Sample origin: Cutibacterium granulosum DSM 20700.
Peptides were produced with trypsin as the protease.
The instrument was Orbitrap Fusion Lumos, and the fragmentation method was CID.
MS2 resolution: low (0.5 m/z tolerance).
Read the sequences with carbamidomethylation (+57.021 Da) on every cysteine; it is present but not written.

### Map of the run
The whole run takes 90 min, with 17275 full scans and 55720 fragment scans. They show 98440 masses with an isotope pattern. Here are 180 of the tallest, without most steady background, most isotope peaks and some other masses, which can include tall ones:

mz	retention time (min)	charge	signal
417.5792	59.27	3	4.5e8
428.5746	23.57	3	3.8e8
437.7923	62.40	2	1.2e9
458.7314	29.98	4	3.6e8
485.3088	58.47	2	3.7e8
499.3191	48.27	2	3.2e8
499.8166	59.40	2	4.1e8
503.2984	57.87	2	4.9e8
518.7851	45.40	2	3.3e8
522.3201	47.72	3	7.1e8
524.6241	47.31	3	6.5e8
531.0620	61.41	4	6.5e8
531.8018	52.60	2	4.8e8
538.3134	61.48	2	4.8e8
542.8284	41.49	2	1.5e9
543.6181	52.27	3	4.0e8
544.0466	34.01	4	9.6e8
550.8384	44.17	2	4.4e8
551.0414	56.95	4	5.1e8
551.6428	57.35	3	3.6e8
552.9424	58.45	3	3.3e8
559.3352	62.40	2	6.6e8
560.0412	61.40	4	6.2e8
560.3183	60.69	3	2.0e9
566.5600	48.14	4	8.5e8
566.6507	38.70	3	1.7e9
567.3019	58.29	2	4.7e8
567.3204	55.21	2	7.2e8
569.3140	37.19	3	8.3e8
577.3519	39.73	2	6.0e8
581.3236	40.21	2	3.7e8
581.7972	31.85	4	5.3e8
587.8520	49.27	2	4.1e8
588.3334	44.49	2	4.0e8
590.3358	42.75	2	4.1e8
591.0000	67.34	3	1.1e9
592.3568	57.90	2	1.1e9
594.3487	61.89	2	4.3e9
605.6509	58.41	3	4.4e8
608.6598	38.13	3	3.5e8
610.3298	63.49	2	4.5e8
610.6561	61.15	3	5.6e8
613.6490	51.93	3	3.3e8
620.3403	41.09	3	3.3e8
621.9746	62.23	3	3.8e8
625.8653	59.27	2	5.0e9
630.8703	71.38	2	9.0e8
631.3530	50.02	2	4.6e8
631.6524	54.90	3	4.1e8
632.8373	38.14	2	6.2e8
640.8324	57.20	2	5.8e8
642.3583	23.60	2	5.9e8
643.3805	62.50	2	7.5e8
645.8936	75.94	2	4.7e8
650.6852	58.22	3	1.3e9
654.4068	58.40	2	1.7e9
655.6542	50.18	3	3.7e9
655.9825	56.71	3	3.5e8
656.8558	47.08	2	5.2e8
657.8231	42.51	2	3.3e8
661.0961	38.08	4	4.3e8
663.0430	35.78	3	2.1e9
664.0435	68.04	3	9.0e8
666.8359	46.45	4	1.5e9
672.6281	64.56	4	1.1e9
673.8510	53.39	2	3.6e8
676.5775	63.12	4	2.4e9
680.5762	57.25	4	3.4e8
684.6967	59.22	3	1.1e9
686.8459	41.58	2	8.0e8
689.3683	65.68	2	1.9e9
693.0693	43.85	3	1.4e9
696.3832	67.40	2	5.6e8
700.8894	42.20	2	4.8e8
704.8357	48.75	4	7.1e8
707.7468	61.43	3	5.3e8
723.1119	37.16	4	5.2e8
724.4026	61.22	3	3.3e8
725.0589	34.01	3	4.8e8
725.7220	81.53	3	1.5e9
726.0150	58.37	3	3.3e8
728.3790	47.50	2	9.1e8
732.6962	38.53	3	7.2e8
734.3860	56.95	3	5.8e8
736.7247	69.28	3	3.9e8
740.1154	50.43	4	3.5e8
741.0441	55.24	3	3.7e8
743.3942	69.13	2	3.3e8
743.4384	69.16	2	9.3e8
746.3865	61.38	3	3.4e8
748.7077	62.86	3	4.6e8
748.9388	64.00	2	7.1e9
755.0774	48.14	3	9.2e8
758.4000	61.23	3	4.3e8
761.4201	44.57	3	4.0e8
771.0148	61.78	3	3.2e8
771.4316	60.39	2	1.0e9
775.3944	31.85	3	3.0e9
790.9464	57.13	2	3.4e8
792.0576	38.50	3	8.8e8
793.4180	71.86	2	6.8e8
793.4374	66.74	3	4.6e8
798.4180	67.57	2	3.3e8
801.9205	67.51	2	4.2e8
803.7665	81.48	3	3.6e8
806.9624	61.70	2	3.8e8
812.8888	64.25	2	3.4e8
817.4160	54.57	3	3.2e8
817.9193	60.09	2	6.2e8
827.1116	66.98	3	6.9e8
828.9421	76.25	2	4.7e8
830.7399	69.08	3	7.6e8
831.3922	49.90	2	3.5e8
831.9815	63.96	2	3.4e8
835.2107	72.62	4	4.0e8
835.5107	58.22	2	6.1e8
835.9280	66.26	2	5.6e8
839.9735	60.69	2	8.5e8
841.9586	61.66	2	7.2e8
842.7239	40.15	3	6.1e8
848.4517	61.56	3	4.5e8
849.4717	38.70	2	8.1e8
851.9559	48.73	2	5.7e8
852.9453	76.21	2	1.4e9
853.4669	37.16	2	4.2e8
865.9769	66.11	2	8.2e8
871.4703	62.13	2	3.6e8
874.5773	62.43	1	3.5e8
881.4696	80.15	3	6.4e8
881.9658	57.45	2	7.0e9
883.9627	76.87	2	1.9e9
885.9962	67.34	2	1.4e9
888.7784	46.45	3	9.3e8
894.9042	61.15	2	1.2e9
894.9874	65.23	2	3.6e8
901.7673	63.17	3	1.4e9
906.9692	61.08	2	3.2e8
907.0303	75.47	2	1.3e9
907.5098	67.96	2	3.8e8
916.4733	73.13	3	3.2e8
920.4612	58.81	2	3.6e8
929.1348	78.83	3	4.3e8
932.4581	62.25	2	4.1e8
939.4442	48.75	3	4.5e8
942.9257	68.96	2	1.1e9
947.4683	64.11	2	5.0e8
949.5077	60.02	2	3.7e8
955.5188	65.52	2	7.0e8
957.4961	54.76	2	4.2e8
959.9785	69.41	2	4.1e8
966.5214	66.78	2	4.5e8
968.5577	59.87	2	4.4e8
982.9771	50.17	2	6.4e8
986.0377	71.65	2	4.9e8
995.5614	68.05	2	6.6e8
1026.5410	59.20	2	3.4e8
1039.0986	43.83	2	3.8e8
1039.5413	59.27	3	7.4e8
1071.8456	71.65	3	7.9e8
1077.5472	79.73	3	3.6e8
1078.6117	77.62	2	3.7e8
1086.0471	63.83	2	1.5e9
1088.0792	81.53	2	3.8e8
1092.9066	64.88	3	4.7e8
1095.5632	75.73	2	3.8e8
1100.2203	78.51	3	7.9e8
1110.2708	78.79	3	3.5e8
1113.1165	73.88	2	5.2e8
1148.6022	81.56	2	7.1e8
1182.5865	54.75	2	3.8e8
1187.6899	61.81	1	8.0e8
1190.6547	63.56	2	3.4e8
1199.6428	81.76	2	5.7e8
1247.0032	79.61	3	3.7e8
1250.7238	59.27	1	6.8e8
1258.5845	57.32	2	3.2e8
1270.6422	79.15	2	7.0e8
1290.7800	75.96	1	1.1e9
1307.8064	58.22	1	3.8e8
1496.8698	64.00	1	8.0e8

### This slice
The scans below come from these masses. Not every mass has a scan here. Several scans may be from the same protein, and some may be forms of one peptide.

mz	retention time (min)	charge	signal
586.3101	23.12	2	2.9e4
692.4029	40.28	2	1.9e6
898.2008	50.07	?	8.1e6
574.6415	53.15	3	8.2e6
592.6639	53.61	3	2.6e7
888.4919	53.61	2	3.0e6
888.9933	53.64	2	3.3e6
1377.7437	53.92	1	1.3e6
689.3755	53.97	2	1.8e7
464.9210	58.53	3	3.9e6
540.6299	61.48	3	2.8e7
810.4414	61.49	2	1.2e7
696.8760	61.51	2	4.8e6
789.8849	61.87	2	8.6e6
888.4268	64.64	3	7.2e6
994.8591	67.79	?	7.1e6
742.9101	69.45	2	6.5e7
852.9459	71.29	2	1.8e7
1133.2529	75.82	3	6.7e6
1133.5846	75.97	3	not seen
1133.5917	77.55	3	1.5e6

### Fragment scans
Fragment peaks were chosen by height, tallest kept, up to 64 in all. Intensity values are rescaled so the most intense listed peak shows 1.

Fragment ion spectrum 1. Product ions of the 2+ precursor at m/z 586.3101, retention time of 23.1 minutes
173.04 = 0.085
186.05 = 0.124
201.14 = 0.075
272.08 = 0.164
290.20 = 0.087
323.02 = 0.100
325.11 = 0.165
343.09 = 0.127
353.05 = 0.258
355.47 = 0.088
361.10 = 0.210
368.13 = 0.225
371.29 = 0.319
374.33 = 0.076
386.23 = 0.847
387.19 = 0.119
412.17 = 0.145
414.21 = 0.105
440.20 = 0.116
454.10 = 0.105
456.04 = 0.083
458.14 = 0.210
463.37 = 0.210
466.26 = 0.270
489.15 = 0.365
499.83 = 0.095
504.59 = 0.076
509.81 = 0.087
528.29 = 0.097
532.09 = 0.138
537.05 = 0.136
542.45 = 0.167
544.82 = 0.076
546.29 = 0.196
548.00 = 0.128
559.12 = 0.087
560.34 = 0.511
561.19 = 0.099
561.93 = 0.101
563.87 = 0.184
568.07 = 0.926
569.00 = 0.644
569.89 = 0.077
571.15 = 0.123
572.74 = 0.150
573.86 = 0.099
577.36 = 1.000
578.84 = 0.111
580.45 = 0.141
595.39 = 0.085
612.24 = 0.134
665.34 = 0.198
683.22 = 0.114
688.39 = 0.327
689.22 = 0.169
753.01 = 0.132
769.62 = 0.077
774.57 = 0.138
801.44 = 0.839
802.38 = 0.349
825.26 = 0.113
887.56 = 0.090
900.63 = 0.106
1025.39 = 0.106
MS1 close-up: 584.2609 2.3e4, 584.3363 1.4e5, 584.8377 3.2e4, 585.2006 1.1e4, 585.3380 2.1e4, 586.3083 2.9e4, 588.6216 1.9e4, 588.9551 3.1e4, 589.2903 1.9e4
Identified fragments: y2 +DR (290.20); y3 +A (361.10); y4 +Q (489.15); y5 +A (560.34); y6 +Q (688.39); y7 +L (801.44); y8 +V (900.63); b2 +EA (201.14); b3 +A (272.08); b4 +V (371.29); b6 +LQ (612.24); b7 +A (683.22); b5-H2O (466.26); b6-NH3 (595.39); b7-H2O (665.34); a2 (173.04); a4 or y3-H2O (343.09); precursor-H2O^2 (577.36); y5 M+1 (561.19); y6 M+1 (689.22); y7 M+1 (802.38)
Top candidate: EAAVLQAQADR
Reliability: very high, 99%
Next best: -
Protein: Putative stomatin/prohibitin-family membrane protease subunit YbbK (H641_00342, U1GP23)

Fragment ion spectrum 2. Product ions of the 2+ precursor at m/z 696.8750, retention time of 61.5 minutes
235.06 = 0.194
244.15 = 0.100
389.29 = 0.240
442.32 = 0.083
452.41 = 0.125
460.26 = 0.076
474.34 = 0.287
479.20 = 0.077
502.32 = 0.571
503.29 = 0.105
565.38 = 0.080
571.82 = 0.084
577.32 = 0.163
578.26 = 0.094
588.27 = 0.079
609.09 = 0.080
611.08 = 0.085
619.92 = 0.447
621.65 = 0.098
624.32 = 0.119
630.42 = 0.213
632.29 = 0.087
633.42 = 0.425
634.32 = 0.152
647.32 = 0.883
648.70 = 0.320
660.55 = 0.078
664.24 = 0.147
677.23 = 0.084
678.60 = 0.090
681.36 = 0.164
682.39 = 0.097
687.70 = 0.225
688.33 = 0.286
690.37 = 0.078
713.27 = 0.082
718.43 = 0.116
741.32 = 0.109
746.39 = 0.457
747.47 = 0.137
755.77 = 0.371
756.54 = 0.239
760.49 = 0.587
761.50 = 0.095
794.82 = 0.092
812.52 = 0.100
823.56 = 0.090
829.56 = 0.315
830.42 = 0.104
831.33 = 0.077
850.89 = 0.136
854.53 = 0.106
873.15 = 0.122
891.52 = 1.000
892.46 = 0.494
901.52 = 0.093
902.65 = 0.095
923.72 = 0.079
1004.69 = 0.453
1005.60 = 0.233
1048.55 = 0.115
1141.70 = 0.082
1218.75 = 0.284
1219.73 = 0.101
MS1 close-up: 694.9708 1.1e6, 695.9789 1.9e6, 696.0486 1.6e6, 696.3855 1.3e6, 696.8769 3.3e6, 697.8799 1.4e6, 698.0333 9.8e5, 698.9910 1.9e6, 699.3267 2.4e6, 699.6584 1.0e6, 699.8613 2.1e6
Identified fragments: y5 (647.32); y6 +L (760.49); y7 +M (891.52); y8 +L (1004.69); y9 +H (1141.70); y10^2 +P (619.92); y11^2 +G (648.70); b4 (389.29); b5 +L (502.32); b6 +M (633.42); b7 +L (746.39); b11 (1218.75); y5-NH3 (630.42); a5 (474.34); b5 M+1 (503.29); b6 M+1 (634.32); b7 M+1 (747.47); y6 M+1 (761.50); y7 M+1 (892.46); y8 M+1 (1005.60); b11 M+1 (1219.73)
Top candidate: PGPHLMLPFIDR
Reliability: very high, 99%
Next best: -
Protein: Putative stomatin/prohibitin-family membrane protease subunit YbbK (H641_00342, U1GP23)

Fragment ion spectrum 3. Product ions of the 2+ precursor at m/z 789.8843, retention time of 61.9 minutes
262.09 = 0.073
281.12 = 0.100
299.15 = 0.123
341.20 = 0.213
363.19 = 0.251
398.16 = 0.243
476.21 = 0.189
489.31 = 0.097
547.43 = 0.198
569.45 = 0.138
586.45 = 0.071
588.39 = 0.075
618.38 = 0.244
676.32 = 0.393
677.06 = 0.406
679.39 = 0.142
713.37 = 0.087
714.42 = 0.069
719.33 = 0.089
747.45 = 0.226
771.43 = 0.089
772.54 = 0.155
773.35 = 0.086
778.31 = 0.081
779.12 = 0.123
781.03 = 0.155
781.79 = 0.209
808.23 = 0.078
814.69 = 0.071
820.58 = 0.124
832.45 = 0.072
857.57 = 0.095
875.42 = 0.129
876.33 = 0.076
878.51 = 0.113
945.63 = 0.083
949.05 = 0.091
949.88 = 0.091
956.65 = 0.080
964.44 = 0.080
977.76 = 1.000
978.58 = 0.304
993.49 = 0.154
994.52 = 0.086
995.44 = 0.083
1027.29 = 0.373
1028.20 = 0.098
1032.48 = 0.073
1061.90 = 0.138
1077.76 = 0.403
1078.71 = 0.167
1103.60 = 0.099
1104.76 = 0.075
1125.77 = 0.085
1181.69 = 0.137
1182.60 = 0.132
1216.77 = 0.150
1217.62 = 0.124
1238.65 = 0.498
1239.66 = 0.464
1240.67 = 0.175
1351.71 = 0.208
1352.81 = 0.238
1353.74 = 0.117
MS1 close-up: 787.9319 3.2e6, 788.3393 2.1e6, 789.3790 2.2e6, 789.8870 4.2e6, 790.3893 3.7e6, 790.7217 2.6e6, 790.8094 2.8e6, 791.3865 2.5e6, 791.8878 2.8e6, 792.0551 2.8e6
Identified fragments: y2 +SR (262.09); y3 +T (363.19); y4 +L (476.21); y5 +A (547.43); y6 +A (618.38); y7 +E (747.45); y8 +M (878.51); y9 +D (993.49); y11 +GM (1181.69); y12 +G (1238.65); y13 +I (1351.71); y13^2 (676.32); b3 +NII (341.20); b4 +G (398.16); b6 +GM (586.45); b8 +DM (832.45); b10 +EA (1032.48); b11 +A (1103.60); b12 +L (1216.77); b6-NH3 (569.45); precursor-H2O^2 (781.03); y9 M+1 (994.52); b11 M+1 (1104.76); b12 M+1 (1217.62); y12 M+1 (1239.66)
Top candidate: NIIGGMDMEAALTSR
Reliability: very high, 99%
Next best: -
Protein: Putative stomatin/prohibitin-family membrane protease subunit YbbK (H641_00342, U1GP23)

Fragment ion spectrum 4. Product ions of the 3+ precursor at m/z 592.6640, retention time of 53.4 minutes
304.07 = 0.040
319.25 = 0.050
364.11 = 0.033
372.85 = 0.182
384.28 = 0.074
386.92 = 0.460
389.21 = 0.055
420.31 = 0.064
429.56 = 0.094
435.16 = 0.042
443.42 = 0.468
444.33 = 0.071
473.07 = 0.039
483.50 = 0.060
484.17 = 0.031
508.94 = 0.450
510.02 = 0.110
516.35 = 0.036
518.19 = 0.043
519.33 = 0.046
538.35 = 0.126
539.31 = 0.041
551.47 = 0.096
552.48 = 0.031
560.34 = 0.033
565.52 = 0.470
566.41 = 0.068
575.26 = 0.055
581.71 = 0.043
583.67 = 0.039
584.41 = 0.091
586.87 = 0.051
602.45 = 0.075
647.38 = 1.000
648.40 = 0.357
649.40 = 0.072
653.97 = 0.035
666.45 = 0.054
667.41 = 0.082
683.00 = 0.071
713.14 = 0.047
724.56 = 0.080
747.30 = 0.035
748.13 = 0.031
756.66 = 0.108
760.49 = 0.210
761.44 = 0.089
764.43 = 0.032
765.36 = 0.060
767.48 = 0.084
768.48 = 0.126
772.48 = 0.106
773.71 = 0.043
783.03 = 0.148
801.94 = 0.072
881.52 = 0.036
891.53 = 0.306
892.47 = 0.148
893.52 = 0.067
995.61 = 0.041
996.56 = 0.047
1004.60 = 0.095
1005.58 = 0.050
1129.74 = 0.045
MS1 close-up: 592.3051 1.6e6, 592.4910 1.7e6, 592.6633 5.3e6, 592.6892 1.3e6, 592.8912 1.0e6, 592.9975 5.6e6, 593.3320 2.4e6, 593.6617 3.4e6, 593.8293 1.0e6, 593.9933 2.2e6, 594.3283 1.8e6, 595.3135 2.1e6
Relative to scan 2, this peptide measures about 383.23 Da heavier. Shared peaks include that scan's y5, y6, y7 and y8. Moved by the same mass: scan 2's b4 to 772.48 (b7 here), b7 to 1129.74 (b10 here).
Identified fragments: y5 (647.38); y6 +L (760.49); y7 +M (891.53); y8 +L (1004.60); b3 +RLN (384.28); b5 +PG (538.35); b7 +PH (772.48); b7^2 (386.92); b8^2 +L (443.42); b9^2 +M (508.94); b10 +L (1129.74); b10^2 (565.52); b5 M+1 (539.31); y6 M+1 (761.44); y7 M+1 (892.47); y8 M+1 (1005.58)
Top candidate: RLNPGPHLMLPFIDR
Reliability: very high, 99%
Next best: -
Protein: Putative stomatin/prohibitin-family membrane protease subunit YbbK (H641_00342, U1GP23)

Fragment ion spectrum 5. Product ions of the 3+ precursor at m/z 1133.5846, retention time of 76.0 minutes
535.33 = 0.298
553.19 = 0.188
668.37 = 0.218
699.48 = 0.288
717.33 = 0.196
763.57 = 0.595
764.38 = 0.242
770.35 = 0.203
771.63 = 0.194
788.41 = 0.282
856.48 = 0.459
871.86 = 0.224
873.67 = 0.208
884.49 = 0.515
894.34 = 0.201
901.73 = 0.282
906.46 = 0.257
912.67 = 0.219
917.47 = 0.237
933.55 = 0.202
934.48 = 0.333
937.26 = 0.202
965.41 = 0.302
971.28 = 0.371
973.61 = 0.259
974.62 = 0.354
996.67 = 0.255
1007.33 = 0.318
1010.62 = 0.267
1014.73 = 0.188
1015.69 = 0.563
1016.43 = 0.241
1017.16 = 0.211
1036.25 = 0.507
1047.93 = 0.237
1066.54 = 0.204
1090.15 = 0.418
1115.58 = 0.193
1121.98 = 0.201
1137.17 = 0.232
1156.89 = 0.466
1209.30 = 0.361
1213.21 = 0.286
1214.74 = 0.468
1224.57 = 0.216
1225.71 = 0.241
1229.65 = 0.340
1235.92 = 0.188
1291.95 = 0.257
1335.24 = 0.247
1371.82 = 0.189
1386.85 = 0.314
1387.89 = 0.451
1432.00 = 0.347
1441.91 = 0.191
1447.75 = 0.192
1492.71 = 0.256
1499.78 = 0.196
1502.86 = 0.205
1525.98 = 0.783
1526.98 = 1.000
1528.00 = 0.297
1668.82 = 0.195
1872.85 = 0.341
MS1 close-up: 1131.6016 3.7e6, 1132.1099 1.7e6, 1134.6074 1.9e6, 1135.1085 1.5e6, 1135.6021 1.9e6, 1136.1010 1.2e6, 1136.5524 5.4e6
Identified fragments: y8 (973.61); y10 +QI (1214.74); y13 +PTI (1525.98); y13^2 (763.57); y20^2 (1121.98); b8 (901.73); b13 (1371.82); b15^2 +GI (771.63); b18 +MSL (1872.85); b18^2 (937.26); b20^2 +PT (1036.25); b22^2 +IQ (1156.89); b23^2 +I (1213.21); b8-NH3 (884.49); b9-H2O (996.67); b12-H2O (1225.71)
Top candidate: VDTNTNQQLAASQGIMSLPTIQIWQDGQIVK as its M+1 isotope
Reliability: very low, 20%
Next best: VDTNTNQQLAASQGIMSLPTIQIWQ[+0.9840]DGQIVK (very low, 20%); VDTNTNQQLAASQGIMSLPTIQIWQDGQ[+0.9840]IVK (very low, 15%)
Protein: Thioredoxin (H641_03058, U1GKU2), if the peptide is right

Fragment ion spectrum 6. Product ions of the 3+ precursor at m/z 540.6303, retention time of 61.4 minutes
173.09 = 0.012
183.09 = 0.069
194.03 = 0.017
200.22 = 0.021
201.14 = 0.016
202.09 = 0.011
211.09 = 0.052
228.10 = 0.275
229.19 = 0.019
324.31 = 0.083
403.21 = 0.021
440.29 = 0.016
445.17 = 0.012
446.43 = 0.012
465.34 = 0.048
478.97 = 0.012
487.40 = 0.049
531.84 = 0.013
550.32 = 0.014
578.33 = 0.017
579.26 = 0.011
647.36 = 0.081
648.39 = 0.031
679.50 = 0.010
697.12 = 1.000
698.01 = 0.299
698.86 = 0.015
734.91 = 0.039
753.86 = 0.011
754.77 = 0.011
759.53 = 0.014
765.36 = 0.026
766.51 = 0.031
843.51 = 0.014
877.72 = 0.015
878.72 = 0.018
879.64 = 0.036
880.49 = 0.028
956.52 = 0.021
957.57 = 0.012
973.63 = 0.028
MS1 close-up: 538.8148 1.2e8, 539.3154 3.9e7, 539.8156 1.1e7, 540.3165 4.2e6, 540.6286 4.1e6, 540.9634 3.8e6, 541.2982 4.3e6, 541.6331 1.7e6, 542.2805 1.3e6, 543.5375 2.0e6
Against scan 4, the neutral mass is about 156.10 Da lighter. Shared peaks include scan 4's y5. Shifted by that mass, divided by the ion's charge: scan 4's b3 to 228.10 (b2 here), b10 to 973.63 (b9 here), b10^2 to 487.40 (b9^2 here).
Identified fragments: y3 +IDR (403.21); y5 +PF (647.36); y5^2 (324.31); y12^2 (697.12); b2 +LN (228.10); b9 (973.63); b9^2 (487.40); b2-NH3 (211.09); b9-NH3 (956.52); a2 (200.22); b9-NH3 M+1 (957.57)
Top candidate: LNPGPHLMLPFIDR
Reliability: very high, 99%
Next best: -
Protein: Putative stomatin/prohibitin-family membrane protease subunit YbbK (H641_00342, U1GP23)

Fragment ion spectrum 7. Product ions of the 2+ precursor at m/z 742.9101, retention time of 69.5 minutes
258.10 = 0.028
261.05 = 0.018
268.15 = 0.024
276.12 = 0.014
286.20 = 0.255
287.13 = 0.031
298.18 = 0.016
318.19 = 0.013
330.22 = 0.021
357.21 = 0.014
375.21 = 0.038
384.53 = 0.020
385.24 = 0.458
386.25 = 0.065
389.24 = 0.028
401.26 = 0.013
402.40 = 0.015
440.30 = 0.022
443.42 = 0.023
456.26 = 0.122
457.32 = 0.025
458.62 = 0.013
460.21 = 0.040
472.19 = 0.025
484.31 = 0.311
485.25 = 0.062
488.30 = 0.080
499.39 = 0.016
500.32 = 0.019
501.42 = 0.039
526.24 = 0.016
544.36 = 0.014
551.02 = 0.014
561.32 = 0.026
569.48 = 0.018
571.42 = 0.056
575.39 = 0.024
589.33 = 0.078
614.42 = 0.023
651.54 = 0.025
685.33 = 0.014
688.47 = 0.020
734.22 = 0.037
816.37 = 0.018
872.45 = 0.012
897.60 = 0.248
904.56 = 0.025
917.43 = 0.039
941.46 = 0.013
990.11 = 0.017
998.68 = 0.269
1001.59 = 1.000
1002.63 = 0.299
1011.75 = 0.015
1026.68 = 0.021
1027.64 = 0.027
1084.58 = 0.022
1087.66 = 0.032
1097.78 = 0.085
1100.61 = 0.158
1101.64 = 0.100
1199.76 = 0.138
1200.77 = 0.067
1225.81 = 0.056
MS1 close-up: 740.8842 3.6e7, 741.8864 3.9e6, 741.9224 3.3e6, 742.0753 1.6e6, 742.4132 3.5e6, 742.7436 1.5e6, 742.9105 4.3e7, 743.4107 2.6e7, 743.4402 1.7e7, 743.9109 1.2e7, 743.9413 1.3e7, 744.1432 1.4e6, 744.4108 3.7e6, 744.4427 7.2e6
Identified fragments: y5 (575.39); y8 +SEL (904.56); y9 +P (1001.59); y9^2 (501.42); y10 +V (1100.61); y11 +V (1199.76); b2 +VW (286.20); b3 +V (385.24); b4 +V (484.31); b2-H2O (268.15); a2 (258.10); y4-H2O or a4 (456.26); b3 M+1 (386.25); b4 M+1 (485.25); y9 M+1 (1002.63); y10 M+1 (1101.64); y11 M+1 (1200.77)
Top candidate: VWVVPSELTDALR
Reliability: very high, 99%
Next best: -
Protein: Putative stomatin/prohibitin-family membrane protease subunit YbbK (H641_00342, U1GP23)

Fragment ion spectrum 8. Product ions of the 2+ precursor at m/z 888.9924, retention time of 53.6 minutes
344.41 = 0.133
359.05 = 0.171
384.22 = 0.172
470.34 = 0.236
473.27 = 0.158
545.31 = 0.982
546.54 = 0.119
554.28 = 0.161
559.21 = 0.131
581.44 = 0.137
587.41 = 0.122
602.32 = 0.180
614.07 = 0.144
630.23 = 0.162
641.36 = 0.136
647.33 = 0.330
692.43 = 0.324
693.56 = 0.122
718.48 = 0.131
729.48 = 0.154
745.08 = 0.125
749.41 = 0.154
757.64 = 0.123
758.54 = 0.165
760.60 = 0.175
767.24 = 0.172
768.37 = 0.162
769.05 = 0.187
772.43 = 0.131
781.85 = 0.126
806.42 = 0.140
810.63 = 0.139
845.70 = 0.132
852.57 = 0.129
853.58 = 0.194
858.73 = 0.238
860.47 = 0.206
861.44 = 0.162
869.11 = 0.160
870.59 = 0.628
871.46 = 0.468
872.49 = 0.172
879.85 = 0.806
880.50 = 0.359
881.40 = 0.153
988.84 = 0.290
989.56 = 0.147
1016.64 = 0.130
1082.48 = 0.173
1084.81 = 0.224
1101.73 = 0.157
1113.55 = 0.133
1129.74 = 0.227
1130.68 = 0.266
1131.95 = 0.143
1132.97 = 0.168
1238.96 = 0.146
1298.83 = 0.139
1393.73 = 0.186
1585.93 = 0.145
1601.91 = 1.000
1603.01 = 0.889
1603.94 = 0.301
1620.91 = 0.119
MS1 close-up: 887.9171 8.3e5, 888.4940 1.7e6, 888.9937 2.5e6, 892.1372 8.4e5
Identified fragments: y5 (647.33); y6 +L (760.60); y10 (1238.96); y14^2 (810.63); b3 +RLN (384.22); b7 (772.43); b9 +LM (1016.64); b10 +L (1129.74); b11^2 +P (614.07); b14 +FID (1601.91); precursor-H2O^2 (879.85); b14 M+1 (1603.01)
Top candidate: RLNPGPHLMLPFIDR as its M+1 isotope
Reliability: very high, 98%
Next best: -
Protein: Putative stomatin/prohibitin-family membrane protease subunit YbbK (H641_00342, U1GP23)

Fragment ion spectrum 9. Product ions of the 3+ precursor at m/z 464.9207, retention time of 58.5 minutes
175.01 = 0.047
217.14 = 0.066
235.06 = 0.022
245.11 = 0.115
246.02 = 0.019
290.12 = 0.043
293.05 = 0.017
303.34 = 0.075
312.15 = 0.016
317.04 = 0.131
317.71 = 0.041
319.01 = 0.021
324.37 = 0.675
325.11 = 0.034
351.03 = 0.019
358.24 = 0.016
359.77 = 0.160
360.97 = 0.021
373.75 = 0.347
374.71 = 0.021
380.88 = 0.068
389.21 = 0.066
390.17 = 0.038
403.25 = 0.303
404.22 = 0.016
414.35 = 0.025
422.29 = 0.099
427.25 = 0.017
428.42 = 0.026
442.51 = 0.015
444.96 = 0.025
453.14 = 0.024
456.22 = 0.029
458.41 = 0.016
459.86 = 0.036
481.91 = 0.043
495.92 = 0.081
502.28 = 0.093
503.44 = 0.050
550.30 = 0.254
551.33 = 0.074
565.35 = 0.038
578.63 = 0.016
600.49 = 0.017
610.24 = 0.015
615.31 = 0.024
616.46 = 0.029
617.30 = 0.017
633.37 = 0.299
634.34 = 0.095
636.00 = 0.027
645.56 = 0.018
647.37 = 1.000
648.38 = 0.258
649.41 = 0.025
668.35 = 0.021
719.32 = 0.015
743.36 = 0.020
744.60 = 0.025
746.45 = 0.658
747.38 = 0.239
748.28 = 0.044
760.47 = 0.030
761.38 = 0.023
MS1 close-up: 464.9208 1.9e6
The same neutral mass as scan 2, in a different charge state, but 3 min earlier. Shared peaks include that scan's b4, b5, b6, b7, y5 and y6.
Identified fragments: y2 +DR (290.12); y3 +I (403.25); y4 +F (550.30); y5 +P (647.37); y5^2 (324.37); y6 +L (760.47); y6^2 (380.88); b4 (389.21); b5 +L (502.28); b6 +M (633.37); b6^2 (317.04); b7 +L (746.45); b7^2 (373.75); b8^2 +P (422.29); b9^2 +F (495.92); b6-H2O (615.31); y3 M+1 (404.22); y4 M+1 (551.33); b6 M+1 (634.34); b7 M+1 (747.38)
Top candidate: PGPHLMLPFIDR
Reliability: very high, 99%
Next best: -
Protein: Putative stomatin/prohibitin-family membrane protease subunit YbbK (H641_00342, U1GP23)

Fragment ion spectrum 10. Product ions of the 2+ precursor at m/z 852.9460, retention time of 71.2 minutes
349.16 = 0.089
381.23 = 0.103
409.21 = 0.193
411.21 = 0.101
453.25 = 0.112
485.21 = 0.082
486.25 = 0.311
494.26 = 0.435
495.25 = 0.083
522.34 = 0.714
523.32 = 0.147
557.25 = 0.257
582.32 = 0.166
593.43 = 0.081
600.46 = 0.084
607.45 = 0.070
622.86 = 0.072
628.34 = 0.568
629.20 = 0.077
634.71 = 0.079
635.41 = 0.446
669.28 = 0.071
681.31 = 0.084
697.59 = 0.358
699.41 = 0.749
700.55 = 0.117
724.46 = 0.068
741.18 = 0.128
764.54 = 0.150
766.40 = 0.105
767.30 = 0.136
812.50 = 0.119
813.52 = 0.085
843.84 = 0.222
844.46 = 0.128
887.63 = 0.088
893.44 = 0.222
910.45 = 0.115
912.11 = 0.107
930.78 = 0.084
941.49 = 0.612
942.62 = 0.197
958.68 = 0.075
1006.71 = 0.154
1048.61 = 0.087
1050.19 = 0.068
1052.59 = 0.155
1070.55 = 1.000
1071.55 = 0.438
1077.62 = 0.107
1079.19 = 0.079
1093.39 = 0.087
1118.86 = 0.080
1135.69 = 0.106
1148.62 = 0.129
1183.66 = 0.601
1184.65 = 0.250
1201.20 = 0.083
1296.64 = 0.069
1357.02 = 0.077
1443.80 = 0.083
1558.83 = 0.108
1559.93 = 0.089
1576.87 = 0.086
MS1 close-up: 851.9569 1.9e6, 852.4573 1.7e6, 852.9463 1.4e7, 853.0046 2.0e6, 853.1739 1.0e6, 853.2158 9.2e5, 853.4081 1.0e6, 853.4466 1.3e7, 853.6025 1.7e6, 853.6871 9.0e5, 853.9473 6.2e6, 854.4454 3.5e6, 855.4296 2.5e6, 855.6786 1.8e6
Identified fragments: y3 +SDK (349.16); y4 +H (486.25); y5 +A (557.25); y6 +A (628.34); y7 +A (699.41); y8 +I (812.50); y9 +E (941.49); y10 +E (1070.55); y11 +I (1183.66); y12 +I (1296.64); y13^2 +P (697.59); y14^2 +S (741.18); b4 (409.21); b5 +I (522.34); b6 +I (635.41); b7 +E (764.54); b8 +E (893.44); b9 +I (1006.71); b10 +A (1077.62); b11 +A (1148.62); b14 +AHS (1443.80); b15 +D (1558.83); y7-H2O (681.31); y10-H2O (1052.59); y15-NH3 (1576.87); a4 (381.23); a5 (494.26); a6 (607.45); precursor-H2O^2 (843.84); b5 M+1 (523.32); y6 M+1 (629.20); y7 M+1 (700.55); y9 M+1 (942.62); y10 M+1 (1071.55); y11 M+1 (1184.65); b15 M+1 (1559.93)
Top candidate: [-17.0265]-QLSPIIEEIAAAHSDK
Reliability: very high, 99%
Next best: -
Protein: Thioredoxin (H641_03058, U1GKU2)

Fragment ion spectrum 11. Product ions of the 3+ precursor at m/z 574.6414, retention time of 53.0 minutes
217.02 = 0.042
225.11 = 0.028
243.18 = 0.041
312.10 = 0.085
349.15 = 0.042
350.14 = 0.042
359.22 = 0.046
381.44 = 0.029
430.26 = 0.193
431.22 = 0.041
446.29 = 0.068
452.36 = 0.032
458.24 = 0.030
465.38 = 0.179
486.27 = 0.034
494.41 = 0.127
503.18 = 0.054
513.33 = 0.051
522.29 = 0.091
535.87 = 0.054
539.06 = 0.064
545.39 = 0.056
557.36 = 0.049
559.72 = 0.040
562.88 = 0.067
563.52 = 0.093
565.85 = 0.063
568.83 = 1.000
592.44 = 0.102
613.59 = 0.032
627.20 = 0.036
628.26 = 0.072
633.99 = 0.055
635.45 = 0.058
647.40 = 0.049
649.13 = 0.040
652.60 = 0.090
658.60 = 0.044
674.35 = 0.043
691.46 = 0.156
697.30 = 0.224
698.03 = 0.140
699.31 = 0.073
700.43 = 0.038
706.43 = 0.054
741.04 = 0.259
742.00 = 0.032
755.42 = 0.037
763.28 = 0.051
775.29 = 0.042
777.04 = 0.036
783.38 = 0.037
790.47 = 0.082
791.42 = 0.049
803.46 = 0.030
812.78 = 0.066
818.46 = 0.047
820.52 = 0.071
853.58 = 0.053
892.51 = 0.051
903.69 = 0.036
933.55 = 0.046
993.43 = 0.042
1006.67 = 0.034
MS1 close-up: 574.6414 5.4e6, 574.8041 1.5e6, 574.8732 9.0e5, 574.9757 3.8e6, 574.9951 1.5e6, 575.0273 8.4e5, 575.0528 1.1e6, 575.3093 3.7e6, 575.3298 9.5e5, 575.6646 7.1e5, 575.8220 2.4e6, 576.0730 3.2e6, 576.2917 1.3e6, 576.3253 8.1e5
Relative to scan 10, this peptide measures about 17.02 Da heavier. Shared peaks include that scan's y3, y4, y5, y6, y7, y13^2 and y14^2. Shifted by that mass: scan 10's b6 to 652.60.
Identified fragments: y3 +SDK (349.15); y4 +H (486.27); y5 +A (557.36); y6 +A (628.26); y7 +A (699.31); y10^2 +EEI (535.87); y11^2 +I (592.44); y13^2 +PI (697.30); y13^3 (465.38); y14^2 +S (741.04); y14^3 (494.41); b6 (652.60); b2-NH3 (225.11); b3-NH3 (312.10); b5-NH3 (522.29); precursor-H2O^3 (568.83); y7 M+1 (700.43)
Top candidate: QLSPIIEEIAAAHSDK
Reliability: very high, 99%
Next best: -
Protein: Thioredoxin (H641_03058, U1GKU2)

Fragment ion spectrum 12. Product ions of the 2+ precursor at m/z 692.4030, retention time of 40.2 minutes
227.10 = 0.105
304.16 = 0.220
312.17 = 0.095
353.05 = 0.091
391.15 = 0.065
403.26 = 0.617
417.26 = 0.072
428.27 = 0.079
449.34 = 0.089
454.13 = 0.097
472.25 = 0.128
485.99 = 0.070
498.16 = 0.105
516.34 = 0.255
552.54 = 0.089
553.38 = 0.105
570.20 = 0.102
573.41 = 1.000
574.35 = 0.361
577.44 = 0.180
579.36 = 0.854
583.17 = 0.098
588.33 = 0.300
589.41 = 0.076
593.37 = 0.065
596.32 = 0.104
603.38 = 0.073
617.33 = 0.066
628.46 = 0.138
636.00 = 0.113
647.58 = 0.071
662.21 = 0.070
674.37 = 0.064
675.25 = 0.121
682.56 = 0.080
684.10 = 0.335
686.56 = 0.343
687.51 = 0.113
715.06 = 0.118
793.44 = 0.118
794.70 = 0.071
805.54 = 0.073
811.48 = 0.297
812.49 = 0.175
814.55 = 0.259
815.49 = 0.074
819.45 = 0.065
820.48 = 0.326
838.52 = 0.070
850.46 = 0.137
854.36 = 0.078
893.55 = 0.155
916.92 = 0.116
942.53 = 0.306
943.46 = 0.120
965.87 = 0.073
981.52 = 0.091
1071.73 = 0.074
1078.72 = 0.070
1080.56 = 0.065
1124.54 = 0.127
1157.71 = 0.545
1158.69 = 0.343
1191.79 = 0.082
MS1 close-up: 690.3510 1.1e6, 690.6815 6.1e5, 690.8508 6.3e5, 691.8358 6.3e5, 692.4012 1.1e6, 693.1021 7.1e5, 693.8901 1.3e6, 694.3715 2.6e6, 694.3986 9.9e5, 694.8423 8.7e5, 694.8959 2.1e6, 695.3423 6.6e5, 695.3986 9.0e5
Identified fragments: y2 +ER (304.16); y3 +V (403.26); y4 +L (516.34); y5 +G (573.41); y6 +I (686.56); y7 +Q (814.55); y8 +Q (942.53); y8^2 (472.25); y10 +SQ (1157.71); y10^2 (579.36); y11^2 +I (636.00); b2 +II (227.10); b5 +SQQ (570.20); b7 +QI (811.48); b9 +GL (981.52); b10 +V (1080.56); b5-NH3 (553.38); b7-H2O (793.44); b8-H2O (850.46); b11-H2O (1191.79); y5 M+1 (574.35); y6 M+1 (687.51); b7 M+1 (812.49); y7 M+1 (815.49); y8 M+1 (943.46); y10 M+1 (1158.69)
Top candidate: IISQQQIGLVER
Reliability: very high, 99%
Next best: -
Protein: Putative stomatin/prohibitin-family membrane protease subunit YbbK (H641_00342, U1GP23)

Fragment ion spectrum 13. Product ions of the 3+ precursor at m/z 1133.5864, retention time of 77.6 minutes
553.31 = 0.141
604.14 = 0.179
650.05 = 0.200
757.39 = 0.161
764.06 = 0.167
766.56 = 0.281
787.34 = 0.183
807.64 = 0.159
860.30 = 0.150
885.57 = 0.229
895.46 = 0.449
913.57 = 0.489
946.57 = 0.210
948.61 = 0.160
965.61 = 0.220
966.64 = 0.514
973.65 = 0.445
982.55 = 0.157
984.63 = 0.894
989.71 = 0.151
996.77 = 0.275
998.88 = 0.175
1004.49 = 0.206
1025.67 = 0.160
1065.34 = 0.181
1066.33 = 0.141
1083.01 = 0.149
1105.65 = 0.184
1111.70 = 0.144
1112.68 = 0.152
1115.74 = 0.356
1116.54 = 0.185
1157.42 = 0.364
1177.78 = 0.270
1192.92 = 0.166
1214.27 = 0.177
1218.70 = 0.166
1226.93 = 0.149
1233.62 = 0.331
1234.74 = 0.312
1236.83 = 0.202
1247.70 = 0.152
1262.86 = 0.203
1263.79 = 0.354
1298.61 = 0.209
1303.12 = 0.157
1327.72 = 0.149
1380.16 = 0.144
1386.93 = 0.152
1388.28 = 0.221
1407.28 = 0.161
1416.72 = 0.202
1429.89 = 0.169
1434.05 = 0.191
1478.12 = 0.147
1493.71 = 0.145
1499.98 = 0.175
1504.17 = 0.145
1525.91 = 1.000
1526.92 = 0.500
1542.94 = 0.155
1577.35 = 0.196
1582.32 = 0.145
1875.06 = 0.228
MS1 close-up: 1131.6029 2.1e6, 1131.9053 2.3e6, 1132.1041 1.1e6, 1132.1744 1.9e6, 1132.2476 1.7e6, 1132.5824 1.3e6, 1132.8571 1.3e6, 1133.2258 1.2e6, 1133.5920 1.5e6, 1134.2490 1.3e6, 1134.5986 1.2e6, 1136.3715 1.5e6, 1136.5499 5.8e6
Identified fragments: y7 (787.34); y8 +W (973.65); y11 +IQI (1327.72); y13 +PT (1525.91); y22^2 (1192.92); b14 (1429.89); b29^2 (1577.35); y20-H2O^2 (1112.68); b7-NH3 (757.39); y21^2 or b22^2 (1157.42); y13 M+1 (1526.92)
Top candidate: VDTN[+0.9840]TNQQLAASQGIMSLPTIQIWQDGQIVK
Reliability: very low, 30%
Next best: VDTNTN[+0.9840]QQLAASQGIMSLPTIQIWQDGQIVK (very low, 20%); VDTNTNQ[+0.9840]QLAASQGIMSLPTIQIWQDGQIVK (very low, 10%); VDTNTNQQ[+0.9840]LAASQGIMSLPTIQIWQDGQIVK (very low, 5%)
These differ only in where the modification sits.
Protein: Thioredoxin (H641_03058, U1GKU2), if the peptide is right

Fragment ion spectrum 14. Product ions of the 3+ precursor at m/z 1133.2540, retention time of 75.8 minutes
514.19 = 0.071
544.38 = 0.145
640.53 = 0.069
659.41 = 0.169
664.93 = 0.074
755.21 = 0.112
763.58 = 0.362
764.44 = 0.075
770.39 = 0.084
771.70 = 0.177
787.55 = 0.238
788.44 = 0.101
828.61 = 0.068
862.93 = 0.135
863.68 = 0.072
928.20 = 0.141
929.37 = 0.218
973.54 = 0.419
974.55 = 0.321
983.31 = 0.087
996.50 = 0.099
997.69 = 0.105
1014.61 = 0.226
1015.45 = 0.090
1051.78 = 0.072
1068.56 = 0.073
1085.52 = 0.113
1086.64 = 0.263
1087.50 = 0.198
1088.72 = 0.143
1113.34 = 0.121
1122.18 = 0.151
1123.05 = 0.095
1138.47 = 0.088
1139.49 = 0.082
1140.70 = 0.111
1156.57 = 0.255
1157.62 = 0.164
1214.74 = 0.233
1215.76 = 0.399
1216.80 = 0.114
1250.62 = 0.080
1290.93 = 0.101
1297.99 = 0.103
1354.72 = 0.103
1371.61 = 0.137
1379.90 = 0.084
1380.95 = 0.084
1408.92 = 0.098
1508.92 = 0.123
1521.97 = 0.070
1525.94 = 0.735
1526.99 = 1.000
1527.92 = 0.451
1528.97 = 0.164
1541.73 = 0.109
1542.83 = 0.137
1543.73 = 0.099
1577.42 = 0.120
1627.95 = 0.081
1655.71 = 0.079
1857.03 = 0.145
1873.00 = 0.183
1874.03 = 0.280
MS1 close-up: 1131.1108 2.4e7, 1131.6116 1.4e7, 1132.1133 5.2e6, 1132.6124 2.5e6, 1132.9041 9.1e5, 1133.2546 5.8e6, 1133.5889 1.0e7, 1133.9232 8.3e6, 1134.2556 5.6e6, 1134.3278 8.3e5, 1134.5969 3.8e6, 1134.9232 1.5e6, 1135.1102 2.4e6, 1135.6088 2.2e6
Identified fragments: y5 (544.38); y6 +D (659.41); y7 +Q (787.55); y8 +W (973.54); y9 +I (1086.64); y10 +Q (1214.74); y13 +PTI (1525.94); y13^2 (763.58); y16 +MSL (1857.03); y16^2 (929.37); b10 (1085.52); b11 +A (1156.57); b13 +SQ (1371.61); b15^2 +GI (771.70); b18 +MSL (1873.00); y7-NH3 (770.39); y13-NH3 (1508.92); b5-NH3 (514.19); b9-H2O (996.50); b13-NH3 (1354.72); b16-NH3 (1655.71); b18-H2O^2 (928.20); b15 or y28^2 (1541.73); y7 M+1 (788.44); y8 M+1 (974.55); y9 M+1 (1087.50); b11 M+1 (1157.62)
Top candidate: VDTNTNQQLAASQGIMSLPTIQIWQDGQIVK
Reliability: high, 90%
Next best: -
Protein: Thioredoxin (H641_03058, U1GKU2)

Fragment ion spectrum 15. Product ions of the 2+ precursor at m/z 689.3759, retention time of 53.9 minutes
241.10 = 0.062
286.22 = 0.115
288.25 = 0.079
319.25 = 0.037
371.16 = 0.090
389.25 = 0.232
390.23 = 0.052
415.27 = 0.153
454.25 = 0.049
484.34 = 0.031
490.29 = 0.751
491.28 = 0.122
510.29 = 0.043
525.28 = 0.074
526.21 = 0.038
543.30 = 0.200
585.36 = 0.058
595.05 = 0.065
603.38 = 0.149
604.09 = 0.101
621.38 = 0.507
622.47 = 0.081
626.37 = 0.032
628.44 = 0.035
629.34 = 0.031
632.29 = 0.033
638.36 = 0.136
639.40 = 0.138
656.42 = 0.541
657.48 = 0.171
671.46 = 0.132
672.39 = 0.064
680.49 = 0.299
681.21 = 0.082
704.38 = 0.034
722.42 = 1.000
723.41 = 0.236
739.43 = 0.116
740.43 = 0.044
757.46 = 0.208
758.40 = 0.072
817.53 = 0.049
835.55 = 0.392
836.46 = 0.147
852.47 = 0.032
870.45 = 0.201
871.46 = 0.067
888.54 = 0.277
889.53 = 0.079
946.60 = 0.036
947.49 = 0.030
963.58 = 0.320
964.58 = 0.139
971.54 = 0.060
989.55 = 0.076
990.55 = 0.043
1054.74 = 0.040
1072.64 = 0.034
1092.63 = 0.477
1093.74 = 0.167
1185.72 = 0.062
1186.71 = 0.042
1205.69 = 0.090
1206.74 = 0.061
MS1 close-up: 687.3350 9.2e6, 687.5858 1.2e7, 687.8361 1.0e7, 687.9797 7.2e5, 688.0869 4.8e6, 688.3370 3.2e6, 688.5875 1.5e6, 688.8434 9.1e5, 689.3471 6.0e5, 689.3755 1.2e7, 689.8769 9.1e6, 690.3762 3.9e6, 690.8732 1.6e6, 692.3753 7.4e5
Identified fragments: y2 +LR (288.25); y3 +T (389.25); y4 +T (490.29); y5 +M (621.38); y6 +T (722.42); y7 +L (835.55); y8 +Q (963.58); y9 +E (1092.63); y10 +I (1205.69); b3 +TAI (286.22); b4 +E (415.27); b5 +Q (543.30); b6 +L (656.42); b7 +T (757.46); b8 +M (888.54); b9 +T (989.55); y6-H2O (704.38); y7-H2O (817.53); y8-NH3 (946.60); b5-H2O (525.28); b6-H2O (638.36); b6-NH3 (639.40); b7-H2O (739.43); b8-H2O (870.45); b9-H2O (971.54); b10-H2O (1072.64); b11-H2O (1185.72); a6 (628.44); y5-H2O or y10^2 (603.38); precursor-H2O^2 (680.49); precursor-NH3^2 (681.21); y3 M+1 (390.23); y4 M+1 (491.28); y5 M+1 (622.47); b6 M+1 (657.48); y6 M+1 (723.41); b7 M+1 (758.40); y7 M+1 (836.46); b8 M+1 (889.53); y8 M+1 (964.58); b9 M+1 (990.55); y9 M+1 (1093.74); y10 M+1 (1206.74)
Top candidate: TAIEQLTMTTLR
Reliability: very high, 99%
Next best: -
Protein: Putative stomatin/prohibitin-family membrane protease subunit YbbK (H641_00342, U1GP23)

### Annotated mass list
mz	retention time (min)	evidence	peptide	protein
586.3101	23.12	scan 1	EAAVLQAQADR	Putative stomatin/prohibitin-family membrane protease subunit YbbK (U1GP23)
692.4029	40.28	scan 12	IISQQQIGLVER	Putative stomatin/prohibitin-family membrane protease subunit YbbK (U1GP23)
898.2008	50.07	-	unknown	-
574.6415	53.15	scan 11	QLSPIIEEIAAAHSDK	Thioredoxin (U1GKU2)
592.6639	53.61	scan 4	RLNPGPHLMLPFIDR	Putative stomatin/prohibitin-family membrane protease subunit YbbK (U1GP23)
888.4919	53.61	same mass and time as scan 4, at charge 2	RLNPGPHLMLPFIDR	Putative stomatin/prohibitin-family membrane protease subunit YbbK (U1GP23)
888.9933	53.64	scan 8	RLNPGPHLMLPFIDR as its M+1 isotope	Putative stomatin/prohibitin-family membrane protease subunit YbbK (U1GP23)
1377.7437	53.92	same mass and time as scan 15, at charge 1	TAIEQLTMTTLR	Putative stomatin/prohibitin-family membrane protease subunit YbbK (U1GP23)
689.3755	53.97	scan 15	TAIEQLTMTTLR	Putative stomatin/prohibitin-family membrane protease subunit YbbK (U1GP23)
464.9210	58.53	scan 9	PGPHLMLPFIDR	Putative stomatin/prohibitin-family membrane protease subunit YbbK (U1GP23)
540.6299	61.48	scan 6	LNPGPHLMLPFIDR	Putative stomatin/prohibitin-family membrane protease subunit YbbK (U1GP23)
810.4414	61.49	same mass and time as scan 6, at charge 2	LNPGPHLMLPFIDR	Putative stomatin/prohibitin-family membrane protease subunit YbbK (U1GP23)
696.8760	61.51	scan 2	PGPHLMLPFIDR	Putative stomatin/prohibitin-family membrane protease subunit YbbK (U1GP23)
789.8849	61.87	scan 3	NIIGGMDMEAALTSR	Putative stomatin/prohibitin-family membrane protease subunit YbbK (U1GP23)
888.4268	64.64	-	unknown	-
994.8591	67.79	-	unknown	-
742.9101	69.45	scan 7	VWVVPSELTDALR	Putative stomatin/prohibitin-family membrane protease subunit YbbK (U1GP23)
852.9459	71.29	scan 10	[-17.0265]-QLSPIIEEIAAAHSDK	Thioredoxin (U1GKU2)
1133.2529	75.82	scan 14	VDTNTNQQLAASQGIMSLPTIQIWQDGQIVK	Thioredoxin (U1GKU2)
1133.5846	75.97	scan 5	VDTNTNQQLAASQGIMSLPTIQIWQDGQIVK as its M+1 isotope (only a guess)	Thioredoxin (U1GKU2), if the peptide is right
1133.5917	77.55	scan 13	VDTN[+0.9840]TNQQLAASQGIMSLPTIQIWQDGQIVK (only a guess)	Thioredoxin (U1GKU2), if the peptide is right

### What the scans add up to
- Scans 1, 2, 3, 4, 6, 7, 8, 9, 12 and 15: 8 peptides of Putative stomatin/prohibitin-family membrane protease subunit YbbK (H641_00342, U1GP23). These scans cover residues 33-44, 51-65, 117-143, 227-237 and 287-299 of its 447 residues.
- Scans 10, 11 and 14: 2 peptides of Thioredoxin (H641_03058, U1GKU2). These scans cover residues 37-52 and 58-88 of its 108 residues. Scans 5 and 13 may belong here too.